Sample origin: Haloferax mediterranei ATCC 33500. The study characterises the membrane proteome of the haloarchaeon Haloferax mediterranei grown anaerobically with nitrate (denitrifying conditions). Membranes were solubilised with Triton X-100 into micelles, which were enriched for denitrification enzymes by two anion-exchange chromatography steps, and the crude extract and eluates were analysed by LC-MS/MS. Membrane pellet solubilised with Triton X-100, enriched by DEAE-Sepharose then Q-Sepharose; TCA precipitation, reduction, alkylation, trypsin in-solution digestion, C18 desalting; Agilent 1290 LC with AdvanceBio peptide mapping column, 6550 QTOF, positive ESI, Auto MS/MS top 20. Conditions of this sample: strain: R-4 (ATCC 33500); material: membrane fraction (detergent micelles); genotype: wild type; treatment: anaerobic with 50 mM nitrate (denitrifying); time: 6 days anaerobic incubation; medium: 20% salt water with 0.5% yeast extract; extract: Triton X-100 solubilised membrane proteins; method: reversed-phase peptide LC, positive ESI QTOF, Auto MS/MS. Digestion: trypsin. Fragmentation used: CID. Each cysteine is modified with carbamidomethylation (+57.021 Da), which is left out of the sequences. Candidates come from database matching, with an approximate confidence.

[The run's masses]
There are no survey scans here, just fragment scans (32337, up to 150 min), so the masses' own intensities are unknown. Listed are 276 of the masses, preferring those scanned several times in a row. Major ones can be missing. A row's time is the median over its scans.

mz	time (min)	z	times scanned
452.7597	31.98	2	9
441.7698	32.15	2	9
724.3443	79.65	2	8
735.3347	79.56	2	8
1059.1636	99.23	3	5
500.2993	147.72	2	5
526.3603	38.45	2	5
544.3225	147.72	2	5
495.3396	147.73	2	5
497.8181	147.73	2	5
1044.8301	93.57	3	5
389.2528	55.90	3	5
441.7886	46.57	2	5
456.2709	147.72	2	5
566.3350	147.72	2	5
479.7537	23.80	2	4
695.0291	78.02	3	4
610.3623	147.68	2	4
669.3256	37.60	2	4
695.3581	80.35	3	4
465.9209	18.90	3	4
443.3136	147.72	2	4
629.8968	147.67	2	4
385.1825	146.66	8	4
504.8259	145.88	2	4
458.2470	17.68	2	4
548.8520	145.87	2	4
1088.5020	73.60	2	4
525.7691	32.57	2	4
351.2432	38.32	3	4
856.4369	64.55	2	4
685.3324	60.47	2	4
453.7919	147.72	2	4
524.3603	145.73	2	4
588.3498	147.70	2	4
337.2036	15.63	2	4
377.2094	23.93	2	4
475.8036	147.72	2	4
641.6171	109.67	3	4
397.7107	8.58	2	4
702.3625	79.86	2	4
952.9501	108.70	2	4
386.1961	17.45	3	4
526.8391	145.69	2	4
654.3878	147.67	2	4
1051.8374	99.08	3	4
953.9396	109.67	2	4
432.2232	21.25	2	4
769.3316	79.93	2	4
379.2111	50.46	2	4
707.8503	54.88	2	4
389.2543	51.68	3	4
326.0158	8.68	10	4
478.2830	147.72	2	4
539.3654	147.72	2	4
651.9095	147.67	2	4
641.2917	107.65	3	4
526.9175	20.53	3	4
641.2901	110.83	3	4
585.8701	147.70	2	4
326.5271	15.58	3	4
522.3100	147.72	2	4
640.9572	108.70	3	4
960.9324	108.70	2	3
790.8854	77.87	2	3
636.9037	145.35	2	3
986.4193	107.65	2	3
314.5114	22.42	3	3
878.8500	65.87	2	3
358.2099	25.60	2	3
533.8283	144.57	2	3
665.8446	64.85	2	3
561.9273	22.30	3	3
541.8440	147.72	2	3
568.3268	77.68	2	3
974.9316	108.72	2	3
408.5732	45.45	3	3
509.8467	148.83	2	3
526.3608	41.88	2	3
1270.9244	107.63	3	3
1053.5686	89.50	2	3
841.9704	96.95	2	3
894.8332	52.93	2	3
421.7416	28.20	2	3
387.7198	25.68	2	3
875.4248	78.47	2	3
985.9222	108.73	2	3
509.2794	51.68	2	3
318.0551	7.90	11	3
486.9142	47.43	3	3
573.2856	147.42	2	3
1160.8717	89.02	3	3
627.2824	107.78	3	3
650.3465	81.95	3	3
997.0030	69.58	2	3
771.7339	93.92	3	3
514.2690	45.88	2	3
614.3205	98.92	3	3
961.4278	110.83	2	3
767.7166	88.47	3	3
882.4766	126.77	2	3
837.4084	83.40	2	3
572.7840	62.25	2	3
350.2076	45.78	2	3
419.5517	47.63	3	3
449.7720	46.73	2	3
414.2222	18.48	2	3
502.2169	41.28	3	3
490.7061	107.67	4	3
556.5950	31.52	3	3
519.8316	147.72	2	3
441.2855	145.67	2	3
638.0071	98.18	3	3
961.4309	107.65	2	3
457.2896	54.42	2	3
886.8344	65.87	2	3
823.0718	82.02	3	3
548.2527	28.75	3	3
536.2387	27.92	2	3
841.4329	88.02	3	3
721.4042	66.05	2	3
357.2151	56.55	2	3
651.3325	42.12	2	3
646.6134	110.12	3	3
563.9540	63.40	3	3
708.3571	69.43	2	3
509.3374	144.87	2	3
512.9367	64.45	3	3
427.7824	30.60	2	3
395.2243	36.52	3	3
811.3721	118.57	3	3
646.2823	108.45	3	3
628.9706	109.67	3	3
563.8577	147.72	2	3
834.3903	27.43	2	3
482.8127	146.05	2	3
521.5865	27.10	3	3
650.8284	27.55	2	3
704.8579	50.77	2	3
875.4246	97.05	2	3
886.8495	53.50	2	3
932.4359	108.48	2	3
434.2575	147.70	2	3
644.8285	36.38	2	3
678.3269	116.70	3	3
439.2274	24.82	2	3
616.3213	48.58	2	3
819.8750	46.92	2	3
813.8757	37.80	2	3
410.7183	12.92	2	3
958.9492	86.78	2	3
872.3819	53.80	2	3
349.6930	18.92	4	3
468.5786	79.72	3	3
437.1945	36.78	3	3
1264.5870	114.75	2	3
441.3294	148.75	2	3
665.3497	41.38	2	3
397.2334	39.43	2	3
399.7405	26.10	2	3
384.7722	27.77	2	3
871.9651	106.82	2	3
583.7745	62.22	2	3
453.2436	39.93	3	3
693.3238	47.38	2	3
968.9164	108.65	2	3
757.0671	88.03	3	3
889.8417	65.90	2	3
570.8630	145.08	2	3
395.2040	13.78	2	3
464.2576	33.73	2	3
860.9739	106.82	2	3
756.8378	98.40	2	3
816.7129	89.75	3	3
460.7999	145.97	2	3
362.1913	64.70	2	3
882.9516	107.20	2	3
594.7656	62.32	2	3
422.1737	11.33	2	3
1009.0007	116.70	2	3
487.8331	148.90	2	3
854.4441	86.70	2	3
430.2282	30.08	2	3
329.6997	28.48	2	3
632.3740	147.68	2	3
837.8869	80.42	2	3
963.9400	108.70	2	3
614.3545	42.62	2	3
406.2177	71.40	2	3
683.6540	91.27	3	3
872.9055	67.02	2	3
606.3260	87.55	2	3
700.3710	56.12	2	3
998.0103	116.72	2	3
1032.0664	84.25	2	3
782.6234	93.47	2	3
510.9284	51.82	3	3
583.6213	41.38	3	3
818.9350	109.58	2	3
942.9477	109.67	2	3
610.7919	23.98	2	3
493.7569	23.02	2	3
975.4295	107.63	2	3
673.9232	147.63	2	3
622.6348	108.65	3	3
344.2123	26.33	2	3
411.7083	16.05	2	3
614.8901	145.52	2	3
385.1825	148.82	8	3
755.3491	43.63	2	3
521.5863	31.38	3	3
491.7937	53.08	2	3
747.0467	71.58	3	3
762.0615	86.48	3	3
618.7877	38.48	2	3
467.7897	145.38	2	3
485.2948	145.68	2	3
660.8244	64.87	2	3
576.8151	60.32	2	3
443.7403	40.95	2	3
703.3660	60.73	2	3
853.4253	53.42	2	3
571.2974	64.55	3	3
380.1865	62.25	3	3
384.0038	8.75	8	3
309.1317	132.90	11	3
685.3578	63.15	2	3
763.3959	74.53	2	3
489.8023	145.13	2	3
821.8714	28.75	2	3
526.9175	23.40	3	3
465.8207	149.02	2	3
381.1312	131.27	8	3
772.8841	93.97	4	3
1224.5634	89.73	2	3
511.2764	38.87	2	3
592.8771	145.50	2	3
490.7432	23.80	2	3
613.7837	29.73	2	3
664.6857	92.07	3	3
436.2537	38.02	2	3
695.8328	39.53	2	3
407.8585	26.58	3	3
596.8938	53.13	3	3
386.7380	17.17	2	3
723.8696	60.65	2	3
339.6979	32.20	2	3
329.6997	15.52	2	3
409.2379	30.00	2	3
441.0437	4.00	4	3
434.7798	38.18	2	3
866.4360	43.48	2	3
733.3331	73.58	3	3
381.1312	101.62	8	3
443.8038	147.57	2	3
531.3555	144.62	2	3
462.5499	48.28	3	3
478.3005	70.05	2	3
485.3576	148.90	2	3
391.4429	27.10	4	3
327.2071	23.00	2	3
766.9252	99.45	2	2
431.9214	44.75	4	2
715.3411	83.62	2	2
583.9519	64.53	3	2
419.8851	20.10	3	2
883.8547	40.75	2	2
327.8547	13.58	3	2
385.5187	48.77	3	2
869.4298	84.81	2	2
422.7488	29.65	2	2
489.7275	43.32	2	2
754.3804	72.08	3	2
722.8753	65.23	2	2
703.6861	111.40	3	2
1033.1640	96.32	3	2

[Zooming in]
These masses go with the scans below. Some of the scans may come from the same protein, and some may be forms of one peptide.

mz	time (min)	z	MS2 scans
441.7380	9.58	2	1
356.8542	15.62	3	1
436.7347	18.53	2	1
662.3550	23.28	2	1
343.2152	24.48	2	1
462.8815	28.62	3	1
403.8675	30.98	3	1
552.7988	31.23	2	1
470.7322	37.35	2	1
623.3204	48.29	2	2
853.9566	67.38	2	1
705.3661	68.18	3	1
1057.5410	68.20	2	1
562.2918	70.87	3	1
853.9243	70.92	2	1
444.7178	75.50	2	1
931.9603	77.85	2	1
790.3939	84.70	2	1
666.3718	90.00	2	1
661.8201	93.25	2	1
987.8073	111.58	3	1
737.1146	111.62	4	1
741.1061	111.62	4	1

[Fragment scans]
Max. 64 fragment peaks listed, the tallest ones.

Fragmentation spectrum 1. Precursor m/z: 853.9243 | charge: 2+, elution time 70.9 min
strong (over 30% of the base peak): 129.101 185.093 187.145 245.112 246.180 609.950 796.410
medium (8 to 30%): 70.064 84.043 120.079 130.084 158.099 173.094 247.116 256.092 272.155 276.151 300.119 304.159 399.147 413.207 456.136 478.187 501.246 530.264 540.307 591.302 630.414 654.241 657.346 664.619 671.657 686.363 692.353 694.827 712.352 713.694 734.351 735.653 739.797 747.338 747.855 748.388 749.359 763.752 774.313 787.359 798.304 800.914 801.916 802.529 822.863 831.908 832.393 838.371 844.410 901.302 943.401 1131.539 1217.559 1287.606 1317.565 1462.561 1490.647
Explained peaks: no assignments
Interpretation: unknown

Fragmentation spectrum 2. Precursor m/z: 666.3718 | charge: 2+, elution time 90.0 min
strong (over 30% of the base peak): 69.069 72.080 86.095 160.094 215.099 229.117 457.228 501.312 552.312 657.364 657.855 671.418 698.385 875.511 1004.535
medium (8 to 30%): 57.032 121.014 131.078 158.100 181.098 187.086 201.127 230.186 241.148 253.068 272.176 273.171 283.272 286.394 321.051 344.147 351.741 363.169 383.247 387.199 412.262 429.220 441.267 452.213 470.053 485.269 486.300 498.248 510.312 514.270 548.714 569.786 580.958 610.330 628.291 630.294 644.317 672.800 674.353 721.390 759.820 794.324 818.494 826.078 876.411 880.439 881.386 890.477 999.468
Explained peaks: 501.312 (y4), 671.418 (y6 +GL), 818.494 (y7 +F), 875.511 (y8 +G), 552.312 (y10^2 +VE), 229.117 (b2 +ID), 457.228 (b4 +VE), 657.364 (prec-H2O^2), 657.855 (prec-NH3^2), 344.147 (int DVE), 72.080 (imm V), 86.095 (imm L/I)
Interpretation: IDVEGFGLNVLR (confidence 99%)
Source protein: FkbM family methyltransferase (HFX_0838, I3R2U9)

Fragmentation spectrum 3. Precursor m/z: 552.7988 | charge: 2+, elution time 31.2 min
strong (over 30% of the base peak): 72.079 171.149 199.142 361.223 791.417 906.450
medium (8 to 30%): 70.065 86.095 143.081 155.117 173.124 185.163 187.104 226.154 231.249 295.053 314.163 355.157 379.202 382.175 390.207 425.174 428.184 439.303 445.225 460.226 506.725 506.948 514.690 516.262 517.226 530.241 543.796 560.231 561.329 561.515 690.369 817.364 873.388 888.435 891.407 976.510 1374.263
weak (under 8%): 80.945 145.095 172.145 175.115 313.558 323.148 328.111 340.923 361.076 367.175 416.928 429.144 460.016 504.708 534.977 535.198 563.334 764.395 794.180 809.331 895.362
Explained peaks: 175.115 (y1 +R), 561.329 (y5), 690.369 (y6 +E), 791.417 (y7 +T), 906.450 (y8 +D), 199.142 (b2 +VV), 888.435 (y8-H2O), 171.149 (a2), 187.104 (int VS), 72.079 (imm V)
Interpretation: VVDTETVSVR (confidence 99%)
Source protein: FkbM family methyltransferase (HFX_0838, I3R2U9)

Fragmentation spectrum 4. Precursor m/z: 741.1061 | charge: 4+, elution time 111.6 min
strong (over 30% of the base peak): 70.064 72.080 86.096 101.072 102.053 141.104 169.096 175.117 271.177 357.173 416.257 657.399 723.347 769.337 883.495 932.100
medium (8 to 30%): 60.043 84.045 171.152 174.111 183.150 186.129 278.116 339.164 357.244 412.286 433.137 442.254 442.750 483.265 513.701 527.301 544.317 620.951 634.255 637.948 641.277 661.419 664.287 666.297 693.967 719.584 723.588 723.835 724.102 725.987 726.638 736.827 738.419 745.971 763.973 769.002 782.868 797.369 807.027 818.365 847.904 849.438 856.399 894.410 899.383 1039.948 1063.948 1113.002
Explained peaks: 175.117 (y1 +R), 416.257 (y4 +GAL), 544.317 (y5 +Q), 657.399 (y6 +L), 883.495 (y8 +PE), 442.254 (y8^2), 782.868 (y14^2), 1113.002 (y20^2), 723.347 (y26^4), 169.096 (b2 +AP), 271.177 (y2-NH3), 527.301 (y5-NH3), 141.104 (a2), 357.173 (int DIQ), 433.137 (int EGMD), 70.064 (imm P), 72.080 (imm V), 84.045 (imm E-H2O), 86.096 (imm L/I), 101.072 (imm Q), 102.053 (imm E)
Interpretation: APIDIQVVEGMDEIFPGNDPELQGALR with a potassium ion in place of a proton (+37.956 Da) (unlocalised) (confidence 40%)
Source protein: NAD(P)/FAD-dependent oxidoreductase (ndh, I3R533), if the peptide is right

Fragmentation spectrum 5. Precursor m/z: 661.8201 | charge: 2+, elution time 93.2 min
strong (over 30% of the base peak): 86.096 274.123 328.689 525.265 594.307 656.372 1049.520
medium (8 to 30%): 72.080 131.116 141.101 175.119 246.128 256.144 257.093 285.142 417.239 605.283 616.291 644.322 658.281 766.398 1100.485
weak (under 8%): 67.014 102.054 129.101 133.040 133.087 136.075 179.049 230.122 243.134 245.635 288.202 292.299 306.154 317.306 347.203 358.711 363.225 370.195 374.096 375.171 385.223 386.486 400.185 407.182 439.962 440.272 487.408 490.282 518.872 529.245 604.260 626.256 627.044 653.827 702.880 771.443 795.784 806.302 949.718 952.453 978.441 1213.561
Explained peaks: 175.119 (y1 +R), 306.154 (y2 +M), 490.282 (y4 +IA), 766.398 (y6 +FE), 952.453 (y7 +W), 1049.520 (y8 +P), 525.265 (y8^2), 605.283 (y9^2 +C), 274.123 (b2 +LC), 246.128 (a2), 86.096 (imm L/I), 102.054 (imm E)
Interpretation: LCPWFEIAMR (confidence 99%)
Source protein: isopentenyl-diphosphate Delta-isomerase (idi, I3R7J1)

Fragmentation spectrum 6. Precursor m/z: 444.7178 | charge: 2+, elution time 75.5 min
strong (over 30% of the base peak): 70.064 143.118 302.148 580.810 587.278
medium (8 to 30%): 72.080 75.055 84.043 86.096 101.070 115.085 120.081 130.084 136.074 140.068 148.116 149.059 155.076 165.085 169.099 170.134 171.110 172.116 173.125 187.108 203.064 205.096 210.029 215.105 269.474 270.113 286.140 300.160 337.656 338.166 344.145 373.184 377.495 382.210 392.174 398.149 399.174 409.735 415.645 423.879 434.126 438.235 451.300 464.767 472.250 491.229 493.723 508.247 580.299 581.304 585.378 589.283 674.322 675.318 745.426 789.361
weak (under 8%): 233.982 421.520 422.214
Explained peaks: 205.096 (y1 +W), 302.148 (y2 +P), 373.184 (y3 +A), 674.322 (y6 +PGF), 789.361 (y7 +D), 215.105 (b2 +VD), 587.278 (b6), 187.108 (a2), 70.064 (imm P), 72.080 (imm V), 120.081 (imm F)
Interpretation: VDPGFAPW (confidence 99%)
Source protein: Aldehyde reductase (yafB, I3R2W9)

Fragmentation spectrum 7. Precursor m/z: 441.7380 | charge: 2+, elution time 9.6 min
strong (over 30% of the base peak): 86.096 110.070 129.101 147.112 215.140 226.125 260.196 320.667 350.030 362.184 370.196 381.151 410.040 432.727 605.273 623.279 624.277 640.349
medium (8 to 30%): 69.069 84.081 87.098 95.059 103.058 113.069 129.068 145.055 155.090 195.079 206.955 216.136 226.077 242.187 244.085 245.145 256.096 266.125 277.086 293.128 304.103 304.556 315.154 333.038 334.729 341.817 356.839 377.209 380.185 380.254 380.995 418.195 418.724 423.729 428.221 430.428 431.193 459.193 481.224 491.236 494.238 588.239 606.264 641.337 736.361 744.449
Explained peaks: no assignments
Interpretation: unassigned

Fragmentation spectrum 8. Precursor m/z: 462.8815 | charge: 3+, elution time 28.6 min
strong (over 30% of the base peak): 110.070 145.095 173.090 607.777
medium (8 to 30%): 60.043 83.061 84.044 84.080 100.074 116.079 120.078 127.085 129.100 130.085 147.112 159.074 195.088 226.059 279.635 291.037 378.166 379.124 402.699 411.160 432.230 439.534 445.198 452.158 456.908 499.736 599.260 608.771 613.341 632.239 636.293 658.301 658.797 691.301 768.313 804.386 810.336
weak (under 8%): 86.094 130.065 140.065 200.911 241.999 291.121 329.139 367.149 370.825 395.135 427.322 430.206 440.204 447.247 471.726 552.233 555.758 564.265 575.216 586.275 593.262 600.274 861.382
Explained peaks: 147.112 (y1 +K), 691.301 (y5), 804.386 (y6 +I), 402.699 (y6^2), 499.736 (y8^2 +GH), 564.265 (y9^2 +E), 607.777 (y10^2 +S), 658.301 (y11^2 +T), 173.090 (b2 +AT), 129.100 (y1-H2O), 130.085 (y1-NH3), 430.206 (y3-NH3), 599.260 (y10-NH3^2), 145.095 (a2), 411.160 (int SEGH), 60.043 (imm S), 84.044 (imm E-H2O), 84.080 (imm K-NH3), 86.094 (imm L/I), 110.070 (imm H)
Interpretation: ATSEGHIEDNWK (confidence 99%)
Source protein: Aldehyde reductase (yafB, I3R2W9)

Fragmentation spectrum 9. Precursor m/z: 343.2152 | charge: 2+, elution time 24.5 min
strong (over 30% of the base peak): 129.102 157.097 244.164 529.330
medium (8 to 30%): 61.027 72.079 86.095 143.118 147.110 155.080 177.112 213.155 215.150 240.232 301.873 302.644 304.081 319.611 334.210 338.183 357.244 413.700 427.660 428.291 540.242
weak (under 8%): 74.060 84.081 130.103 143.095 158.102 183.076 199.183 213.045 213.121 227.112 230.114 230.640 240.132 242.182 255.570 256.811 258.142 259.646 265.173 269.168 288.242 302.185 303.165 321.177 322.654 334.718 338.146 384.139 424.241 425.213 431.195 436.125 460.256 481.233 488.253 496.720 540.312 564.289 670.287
Explained peaks: 147.110 (y1 +K), 244.164 (y2 +P), 357.244 (y3 +I), 428.291 (y4 +A), 529.330 (y5 +T), 265.173 (y5^2), 157.097 (b2 +GV), 258.142 (b3 +T), 240.132 (b3-H2O), 129.102 (a2), 334.210 (prec-H2O^2), 72.079 (imm V), 74.060 (imm T), 84.081 (imm K-NH3), 86.095 (imm L/I)
Interpretation: GVTAIPK (confidence 99%)
Source protein: Aldehyde reductase (yafB, I3R2W9)

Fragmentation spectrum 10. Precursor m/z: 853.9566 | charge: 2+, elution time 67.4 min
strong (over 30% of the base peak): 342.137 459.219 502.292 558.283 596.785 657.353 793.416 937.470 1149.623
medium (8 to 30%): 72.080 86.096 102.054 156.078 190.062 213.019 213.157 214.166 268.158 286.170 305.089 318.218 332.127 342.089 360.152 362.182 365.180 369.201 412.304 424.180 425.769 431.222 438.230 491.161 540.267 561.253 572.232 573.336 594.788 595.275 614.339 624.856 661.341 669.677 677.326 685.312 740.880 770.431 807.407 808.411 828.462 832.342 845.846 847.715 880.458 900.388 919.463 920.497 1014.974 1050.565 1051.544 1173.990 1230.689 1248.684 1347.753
Explained peaks: 502.292 (y6), 573.336 (y7 +A), 793.416 (y9 +GY), 880.458 (y10 +S), 937.470 (y11 +G), 1050.565 (y12 +L), 1149.623 (y13 +V), 1248.684 (y14 +V), 624.856 (y14^2), 1347.753 (y15 +V), 360.152 (b3 +(carb)-STQ), 459.219 (b4 +V), 558.283 (b5 +V), 657.353 (b6 +V), 770.431 (b7 +L), 919.463 (y11-H2O), 1230.689 (y14-H2O), 342.137 (b3-H2O), 540.267 (b5-H2O), 431.222 (a4), 213.157 (int VL), 72.080 (imm V), 86.096 (imm L/I)
Interpretation: (carb)-STQVVVLGSGYAGAGAVK (confidence 90%)
Source protein: NAD(P)/FAD-dependent oxidoreductase (ndh, I3R533)

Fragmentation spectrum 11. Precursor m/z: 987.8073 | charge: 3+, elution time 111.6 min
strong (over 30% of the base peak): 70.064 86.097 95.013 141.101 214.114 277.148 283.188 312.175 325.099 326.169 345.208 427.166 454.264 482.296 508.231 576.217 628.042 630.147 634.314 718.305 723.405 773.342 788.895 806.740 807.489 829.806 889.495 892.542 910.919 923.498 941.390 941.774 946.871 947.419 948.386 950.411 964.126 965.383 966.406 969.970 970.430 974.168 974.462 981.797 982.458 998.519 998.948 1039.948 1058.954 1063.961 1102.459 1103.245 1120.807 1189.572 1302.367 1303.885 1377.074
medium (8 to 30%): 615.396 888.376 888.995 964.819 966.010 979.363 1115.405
Explained peaks: 998.519 (y9), 970.430 (y17^2), 998.948 (y18^2 +G), 964.126 (y26^3), 141.101 (a2), 981.797 (prec-H2O^3), 70.064 (imm P), 86.097 (imm L/I)
Interpretation: APIDIQVVEGMDEIFPGNDPELQGALR and a calcium ion in place of two protons (+37.947 Da), position not fixed by the fragments (confidence 40%)
Source protein: NAD(P)/FAD-dependent oxidoreductase (ndh, I3R533), if the peptide is right

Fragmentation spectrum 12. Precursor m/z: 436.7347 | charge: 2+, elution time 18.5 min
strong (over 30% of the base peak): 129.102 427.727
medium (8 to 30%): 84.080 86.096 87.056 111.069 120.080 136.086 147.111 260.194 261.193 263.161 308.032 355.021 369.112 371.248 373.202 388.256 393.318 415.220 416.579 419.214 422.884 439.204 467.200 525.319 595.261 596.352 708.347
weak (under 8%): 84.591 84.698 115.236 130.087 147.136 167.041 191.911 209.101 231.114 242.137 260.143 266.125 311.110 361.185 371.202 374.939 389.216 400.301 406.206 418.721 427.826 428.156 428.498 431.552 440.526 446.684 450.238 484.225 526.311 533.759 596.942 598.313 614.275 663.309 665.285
Explained peaks: 147.111 (y1 +K), 260.194 (y2 +L), 388.256 (y3 +Q), 525.319 (y4 +H), 263.161 (y4^2), 596.352 (y5 +A), 129.102 (y1-H2O), 130.087 (y1-NH3), 467.200 (b4-H2O), 595.261 (b5-H2O), 708.347 (b6-H2O), 427.727 (prec-H2O^2), 209.101 (int AH), 266.125 (int HQ), 84.080 (imm K-NH3), 86.096 (imm L/I), 120.080 (imm F)
Interpretation: EFAHQLK (confidence 99%)
Source protein: NAD(P)/FAD-dependent oxidoreductase (ndh, I3R533)

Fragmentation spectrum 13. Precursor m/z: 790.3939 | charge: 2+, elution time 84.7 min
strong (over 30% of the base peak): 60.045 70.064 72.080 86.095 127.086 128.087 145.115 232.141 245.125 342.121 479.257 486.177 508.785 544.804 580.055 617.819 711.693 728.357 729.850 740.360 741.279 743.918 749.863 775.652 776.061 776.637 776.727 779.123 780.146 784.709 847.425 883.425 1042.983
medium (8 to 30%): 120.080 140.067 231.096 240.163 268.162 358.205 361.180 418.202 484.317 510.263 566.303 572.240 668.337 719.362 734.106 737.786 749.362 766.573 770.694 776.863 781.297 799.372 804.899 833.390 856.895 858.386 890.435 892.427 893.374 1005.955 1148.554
Explained peaks: no assignments
Interpretation: unassigned

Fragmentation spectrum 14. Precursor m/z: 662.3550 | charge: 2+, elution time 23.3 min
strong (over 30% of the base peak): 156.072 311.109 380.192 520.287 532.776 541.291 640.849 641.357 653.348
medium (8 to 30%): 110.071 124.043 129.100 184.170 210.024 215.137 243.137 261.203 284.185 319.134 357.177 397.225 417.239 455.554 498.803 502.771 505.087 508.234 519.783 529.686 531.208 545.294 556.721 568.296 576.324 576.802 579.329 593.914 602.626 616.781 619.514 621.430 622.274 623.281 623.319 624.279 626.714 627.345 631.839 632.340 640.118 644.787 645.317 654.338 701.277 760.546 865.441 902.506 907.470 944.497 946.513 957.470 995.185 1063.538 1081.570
Explained peaks: no assignments
Interpretation: none found

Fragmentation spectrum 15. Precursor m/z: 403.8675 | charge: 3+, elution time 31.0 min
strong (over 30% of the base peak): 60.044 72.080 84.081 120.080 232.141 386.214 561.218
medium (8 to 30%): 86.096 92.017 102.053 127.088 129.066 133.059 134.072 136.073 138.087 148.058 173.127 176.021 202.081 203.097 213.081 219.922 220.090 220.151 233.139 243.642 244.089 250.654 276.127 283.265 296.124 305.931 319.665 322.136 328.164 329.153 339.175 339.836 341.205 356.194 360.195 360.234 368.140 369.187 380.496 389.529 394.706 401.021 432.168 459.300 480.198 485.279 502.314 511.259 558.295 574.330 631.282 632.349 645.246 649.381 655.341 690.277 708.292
Explained peaks: 232.141 (y2 +GR), 502.314 (y4 +VK(carb)), 649.381 (y5 +F), 202.081 (b2 +SN), 432.168 (b4 +ET), 561.218 (b5 +E), 708.292 (b6 +F), 386.214 (y3-NH3), 485.279 (y4-NH3), 632.349 (y5-NH3), 690.277 (b6-H2O), 60.044 (a1), 72.080 (imm V), 120.080 (imm F)
Interpretation: SNETEFVK(carb)GR (confidence 85%)
Source protein: NAD(P)/FAD-dependent oxidoreductase (ndh, I3R533)

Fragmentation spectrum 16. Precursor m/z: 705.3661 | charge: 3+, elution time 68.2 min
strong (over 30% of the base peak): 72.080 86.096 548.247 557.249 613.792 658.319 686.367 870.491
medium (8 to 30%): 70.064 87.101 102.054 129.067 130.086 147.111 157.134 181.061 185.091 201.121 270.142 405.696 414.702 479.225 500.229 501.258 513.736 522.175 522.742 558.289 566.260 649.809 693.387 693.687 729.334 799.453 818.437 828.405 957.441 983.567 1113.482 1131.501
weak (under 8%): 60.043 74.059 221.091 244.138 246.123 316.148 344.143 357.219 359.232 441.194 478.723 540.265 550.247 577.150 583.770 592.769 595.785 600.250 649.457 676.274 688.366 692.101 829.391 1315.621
Explained peaks: 147.111 (y1 +K), 74.059 (y1^2), 686.367 (y6), 799.453 (y7 +I), 870.491 (y8 +A), 983.567 (y9 +I), 693.387 (y13^2), 729.334 (b6), 828.405 (b7 +V), 414.702 (b7^2), 957.441 (b8 +E), 479.225 (b8^2), 522.742 (b9^2 +S), 1131.501 (b10 +S), 566.260 (b10^2), 1315.621 (b12 +IA), 658.319 (b12^2), 130.086 (y1-NH3), 357.219 (y3-H2O), 405.696 (b7-H2O^2), 513.736 (b9-H2O^2), 1113.482 (b10-H2O), 557.249 (b10-H2O^2), 613.792 (b11-H2O^2), 649.809 (b12-NH3^2), 246.123 (a2), 185.091 (int PS), 201.121 (int SI), 316.148 (int SVE), 344.143 (int VDE), 441.194 (int PVDE), 540.265 (int PVDEV), 60.043 (imm S), 70.064 (imm P), 72.080 (imm V), 86.096 (imm L/I), 102.054 (imm E), 87.101 (imm L/I iso1)
Interpretation: CIRDPSVESSIAIPVDEVK (confidence 99%)
Source protein: NAD(P)/FAD-dependent oxidoreductase (ndh, I3R533)

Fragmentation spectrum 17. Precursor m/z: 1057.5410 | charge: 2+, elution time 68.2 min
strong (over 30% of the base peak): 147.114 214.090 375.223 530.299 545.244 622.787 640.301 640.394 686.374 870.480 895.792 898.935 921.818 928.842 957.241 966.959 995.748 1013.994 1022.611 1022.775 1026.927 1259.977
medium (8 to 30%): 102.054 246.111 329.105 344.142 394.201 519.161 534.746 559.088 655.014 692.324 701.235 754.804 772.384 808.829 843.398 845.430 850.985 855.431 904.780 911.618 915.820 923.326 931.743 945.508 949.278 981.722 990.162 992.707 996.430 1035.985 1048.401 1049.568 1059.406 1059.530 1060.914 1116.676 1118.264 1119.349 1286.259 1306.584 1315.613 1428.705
Same neutral mass as scan 16, at another charge and at about the same time. Shared peaks include scan 16's b12, y1, y6 and y8.
Explained peaks: 147.114 (y1 +K), 375.223 (y3 +EV), 686.374 (y6 +PVD), 870.480 (y8 +AI), 545.244 (b4), 622.787 (b11^2), 1315.613 (b12 +A), 1428.705 (b13 +I), 102.054 (imm E)
Interpretation: CIRDPSVESSIAIPVDEVK (confidence 90%)
Source protein: NAD(P)/FAD-dependent oxidoreductase (ndh, I3R533)

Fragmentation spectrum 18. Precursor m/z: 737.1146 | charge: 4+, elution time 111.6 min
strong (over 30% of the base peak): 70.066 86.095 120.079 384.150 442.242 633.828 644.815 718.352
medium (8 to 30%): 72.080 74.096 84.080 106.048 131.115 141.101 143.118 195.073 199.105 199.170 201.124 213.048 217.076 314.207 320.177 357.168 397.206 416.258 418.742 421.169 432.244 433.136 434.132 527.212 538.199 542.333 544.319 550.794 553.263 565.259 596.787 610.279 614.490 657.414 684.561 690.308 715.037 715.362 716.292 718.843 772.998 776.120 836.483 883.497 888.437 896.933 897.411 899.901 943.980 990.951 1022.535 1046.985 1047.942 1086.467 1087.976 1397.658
Explained peaks: 416.258 (y4), 544.319 (y5 +Q), 657.414 (y6 +L), 883.497 (y8 +PE), 644.815 (y12^2), 718.352 (y13^2 +F), 896.933 (y16^2 +DEI), 990.951 (y18^2 +GM), 397.206 (b4), 836.483 (b8), 1022.535 (b10 +EG), 1397.658 (b13 +MDE), 1046.985 (y19-NH3^2), 141.101 (a2), 433.136 (int EGMD), 70.066 (imm P), 72.080 (imm V), 86.095 (imm L/I), 120.079 (imm F)
Interpretation: APIDIQVVEGMDEIFPGNDPELQGALR + a sodium ion in place of a proton (+21.982 Da) (site open) (confidence 40%)
Source protein: NAD(P)/FAD-dependent oxidoreductase (ndh, I3R533), if the peptide is right

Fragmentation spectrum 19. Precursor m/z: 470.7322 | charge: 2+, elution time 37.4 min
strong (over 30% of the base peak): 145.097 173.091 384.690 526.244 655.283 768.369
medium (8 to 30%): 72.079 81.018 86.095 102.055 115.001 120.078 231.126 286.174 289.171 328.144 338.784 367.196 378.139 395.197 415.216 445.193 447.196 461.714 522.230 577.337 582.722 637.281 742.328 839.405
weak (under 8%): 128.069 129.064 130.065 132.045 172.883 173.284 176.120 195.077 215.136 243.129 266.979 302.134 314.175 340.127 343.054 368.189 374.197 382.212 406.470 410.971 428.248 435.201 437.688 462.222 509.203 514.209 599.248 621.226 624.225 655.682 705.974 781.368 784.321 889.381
Explained peaks: 395.197 (y3 +GYR), 526.244 (y4 +M), 655.283 (y5 +E), 328.144 (y5^2), 768.369 (y6 +L), 384.690 (y6^2), 839.405 (y7 +A), 173.091 (b2 +TA), 286.174 (b3 +L), 415.216 (b4 +E), 637.281 (y5-H2O), 145.097 (a2), 462.222 (prec-NH3^2), 86.095 (imm L/I), 102.055 (imm E)
Interpretation: TALEMGYR (confidence 99%)
Source protein: Aldehyde reductase (yafB, I3R2W9)

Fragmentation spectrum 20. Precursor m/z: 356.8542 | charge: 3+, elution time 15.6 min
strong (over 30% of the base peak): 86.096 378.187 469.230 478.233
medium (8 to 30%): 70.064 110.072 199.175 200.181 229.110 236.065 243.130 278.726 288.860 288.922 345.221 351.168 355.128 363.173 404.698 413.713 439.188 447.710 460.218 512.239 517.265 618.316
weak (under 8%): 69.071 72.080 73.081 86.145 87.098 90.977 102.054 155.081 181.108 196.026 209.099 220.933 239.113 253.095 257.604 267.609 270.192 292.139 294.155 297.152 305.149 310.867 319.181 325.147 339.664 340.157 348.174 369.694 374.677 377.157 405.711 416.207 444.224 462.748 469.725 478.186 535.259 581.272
Explained peaks: 345.221 (y3 +GIR), 517.265 (y5 +GD), 618.316 (y6 +T), 378.187 (y7^2 +H), 413.713 (y8^2 +A), 478.233 (y9^2 +E), 243.130 (b2 +LE), 305.149 (b6^2), 447.710 (b9^2 +DGI), 404.698 (y8-H2O^2), 469.230 (y9-H2O^2), 351.168 (prec-NH3^3), 209.099 (int AH), 439.188 (int EAHT), 86.096 (imm L/I), 102.054 (imm E), 110.072 (imm H), 87.098 (imm L/I iso1)
Interpretation: LEAHTGDGIR (confidence 99%)
Source protein: isopentenyl-diphosphate Delta-isomerase (idi, I3R7J1)

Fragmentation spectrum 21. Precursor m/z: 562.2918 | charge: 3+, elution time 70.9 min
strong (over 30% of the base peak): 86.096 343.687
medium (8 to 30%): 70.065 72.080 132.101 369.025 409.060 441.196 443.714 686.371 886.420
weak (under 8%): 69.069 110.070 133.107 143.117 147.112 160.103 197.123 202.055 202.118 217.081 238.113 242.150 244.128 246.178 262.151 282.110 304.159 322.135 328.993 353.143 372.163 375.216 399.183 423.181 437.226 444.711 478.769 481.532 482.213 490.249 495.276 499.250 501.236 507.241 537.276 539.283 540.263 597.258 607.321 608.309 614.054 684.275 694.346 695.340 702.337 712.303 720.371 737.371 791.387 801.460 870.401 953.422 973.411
Against scan 17, this peptide measures about 429.21 Da lighter. Recurring here: that scan's y1, y3 and y6. Shifted by that mass: that scan's b12 to 886.420 (b9 here).
Explained peaks: 147.112 (y1 +K), 246.178 (y2 +V), 375.216 (y3 +E), 490.249 (y4 +D), 686.371 (y6 +PV), 343.687 (y6^2), 399.183 (b4), 886.420 (b9), 282.110 (b3-H2O), 597.258 (b6-H2O), 684.275 (b7-H2O), 217.081 (int ES), 441.196 (int PVDE), 540.263 (int PVDEV), 70.065 (imm P), 72.080 (imm V), 86.096 (imm L/I)
Interpretation: DPSVESSIAIPVDEVK (confidence 90%)
Source protein: NAD(P)/FAD-dependent oxidoreductase (ndh, I3R533)

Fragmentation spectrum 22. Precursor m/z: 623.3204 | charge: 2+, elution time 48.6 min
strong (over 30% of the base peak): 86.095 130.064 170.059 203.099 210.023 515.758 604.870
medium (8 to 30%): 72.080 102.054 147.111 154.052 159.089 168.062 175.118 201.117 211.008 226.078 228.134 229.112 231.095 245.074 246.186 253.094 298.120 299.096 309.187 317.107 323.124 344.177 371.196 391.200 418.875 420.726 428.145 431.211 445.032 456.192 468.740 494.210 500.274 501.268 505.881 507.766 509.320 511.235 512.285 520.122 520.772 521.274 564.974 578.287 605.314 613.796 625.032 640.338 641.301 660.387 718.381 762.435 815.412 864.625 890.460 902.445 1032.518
Explained peaks: no assignments
Interpretation: no peptide assigned

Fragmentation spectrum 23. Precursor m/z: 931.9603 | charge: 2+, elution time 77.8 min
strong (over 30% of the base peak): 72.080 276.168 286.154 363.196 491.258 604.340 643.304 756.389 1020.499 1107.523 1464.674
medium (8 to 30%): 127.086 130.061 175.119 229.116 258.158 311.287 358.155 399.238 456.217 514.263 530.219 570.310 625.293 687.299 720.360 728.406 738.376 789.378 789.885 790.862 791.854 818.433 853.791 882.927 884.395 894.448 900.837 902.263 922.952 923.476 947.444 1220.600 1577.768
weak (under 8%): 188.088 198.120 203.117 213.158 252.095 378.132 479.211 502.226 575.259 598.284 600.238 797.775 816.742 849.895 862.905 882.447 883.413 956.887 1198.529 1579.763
Explained peaks: 175.119 (y1 +R), 276.168 (y2 +T), 363.196 (y3 +S), 491.258 (y4 +Q), 604.340 (y5 +I), 818.433 (y7 +DV), 1020.499 (y9 +SD), 1107.523 (y10 +S), 1220.600 (y11 +L), 1464.674 (y13 +DE), 1577.768 (y14 +I), 789.378 (y14^2), 286.154 (b2 +VW), 399.238 (b3 +I), 514.263 (b4 +D), 643.304 (b5 +E), 756.389 (b6 +L), 625.293 (b5-H2O), 738.376 (b6-H2O), 258.158 (a2), 922.952 (prec-H2O^2), 213.158 (int VI), 229.116 (int ID), 72.080 (imm V)
Interpretation: VWIDELSSDDVIQSTR (confidence 99%)
Source protein: Aldehyde reductase (yafB, I3R2W9)

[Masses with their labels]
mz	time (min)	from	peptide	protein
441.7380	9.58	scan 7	no label	-
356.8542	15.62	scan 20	LEAHTGDGIR	idi
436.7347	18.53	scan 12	EFAHQLK	ndh
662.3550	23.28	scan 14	no label	-
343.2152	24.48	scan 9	GVTAIPK	yafB
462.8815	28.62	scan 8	ATSEGHIEDNWK	yafB
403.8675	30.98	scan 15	SNETEFVK(carb)GR	ndh
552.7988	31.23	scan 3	VVDTETVSVR	FkbM family methyltransferase (I3R2U9)
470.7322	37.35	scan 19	TALEMGYR	yafB
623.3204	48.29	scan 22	no label	-
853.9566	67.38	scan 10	(carb)-STQVVVLGSGYAGAGAVK	ndh
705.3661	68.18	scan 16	CIRDPSVESSIAIPVDEVK	ndh
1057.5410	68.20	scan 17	CIRDPSVESSIAIPVDEVK	ndh
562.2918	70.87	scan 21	DPSVESSIAIPVDEVK	ndh
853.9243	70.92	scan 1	no label	-
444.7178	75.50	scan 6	VDPGFAPW	yafB
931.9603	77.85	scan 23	VWIDELSSDDVIQSTR	yafB
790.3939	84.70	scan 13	no label	-
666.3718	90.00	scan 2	IDVEGFGLNVLR	FkbM family methyltransferase (I3R2U9)
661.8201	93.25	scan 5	LCPWFEIAMR	idi
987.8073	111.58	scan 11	APIDIQVVEGMDEIFPGNDPELQGALR and a calcium ion in place of two protons (+37.947 Da), position not fixed by the fragments (only a guess)	ndh, if the peptide is right
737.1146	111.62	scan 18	APIDIQVVEGMDEIFPGNDPELQGALR, carrying a sodium ion in place of a proton (+21.982 Da) at an undetermined site (only a guess)	ndh, if the peptide is right
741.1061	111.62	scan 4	APIDIQVVEGMDEIFPGNDPELQGALR plus a potassium ion in place of a proton (+37.956 Da), site not determined (only a guess)	ndh, if the peptide is right

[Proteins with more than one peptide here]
- Scans 2 and 3: 2 peptides of FkbM family methyltransferase (HFX_0838, I3R2U9). These scans cover residues 152-161 and 180-191 of its 252 residues.
- Scans 5 and 20: 2 peptides of isopentenyl-diphosphate Delta-isomerase (idi, I3R7J1). These scans cover residues 36-45 and 176-185 of its 189 residues.
- Scans 6, 8, 9, 19 and 23: 5 peptides of Aldehyde reductase (yafB, I3R2W9). These scans cover residues 39-46, 80-95, 227-245 and 269-276 of its 276 residues.
- Scans 10, 12, 15, 16, 17 and 21: 5 peptides of NAD(P)/FAD-dependent oxidoreductase (ndh, I3R533). These scans cover residues 2-19, 49-77 and 119-125 of its 397 residues. Scans 4, 11 and 18 may belong here too.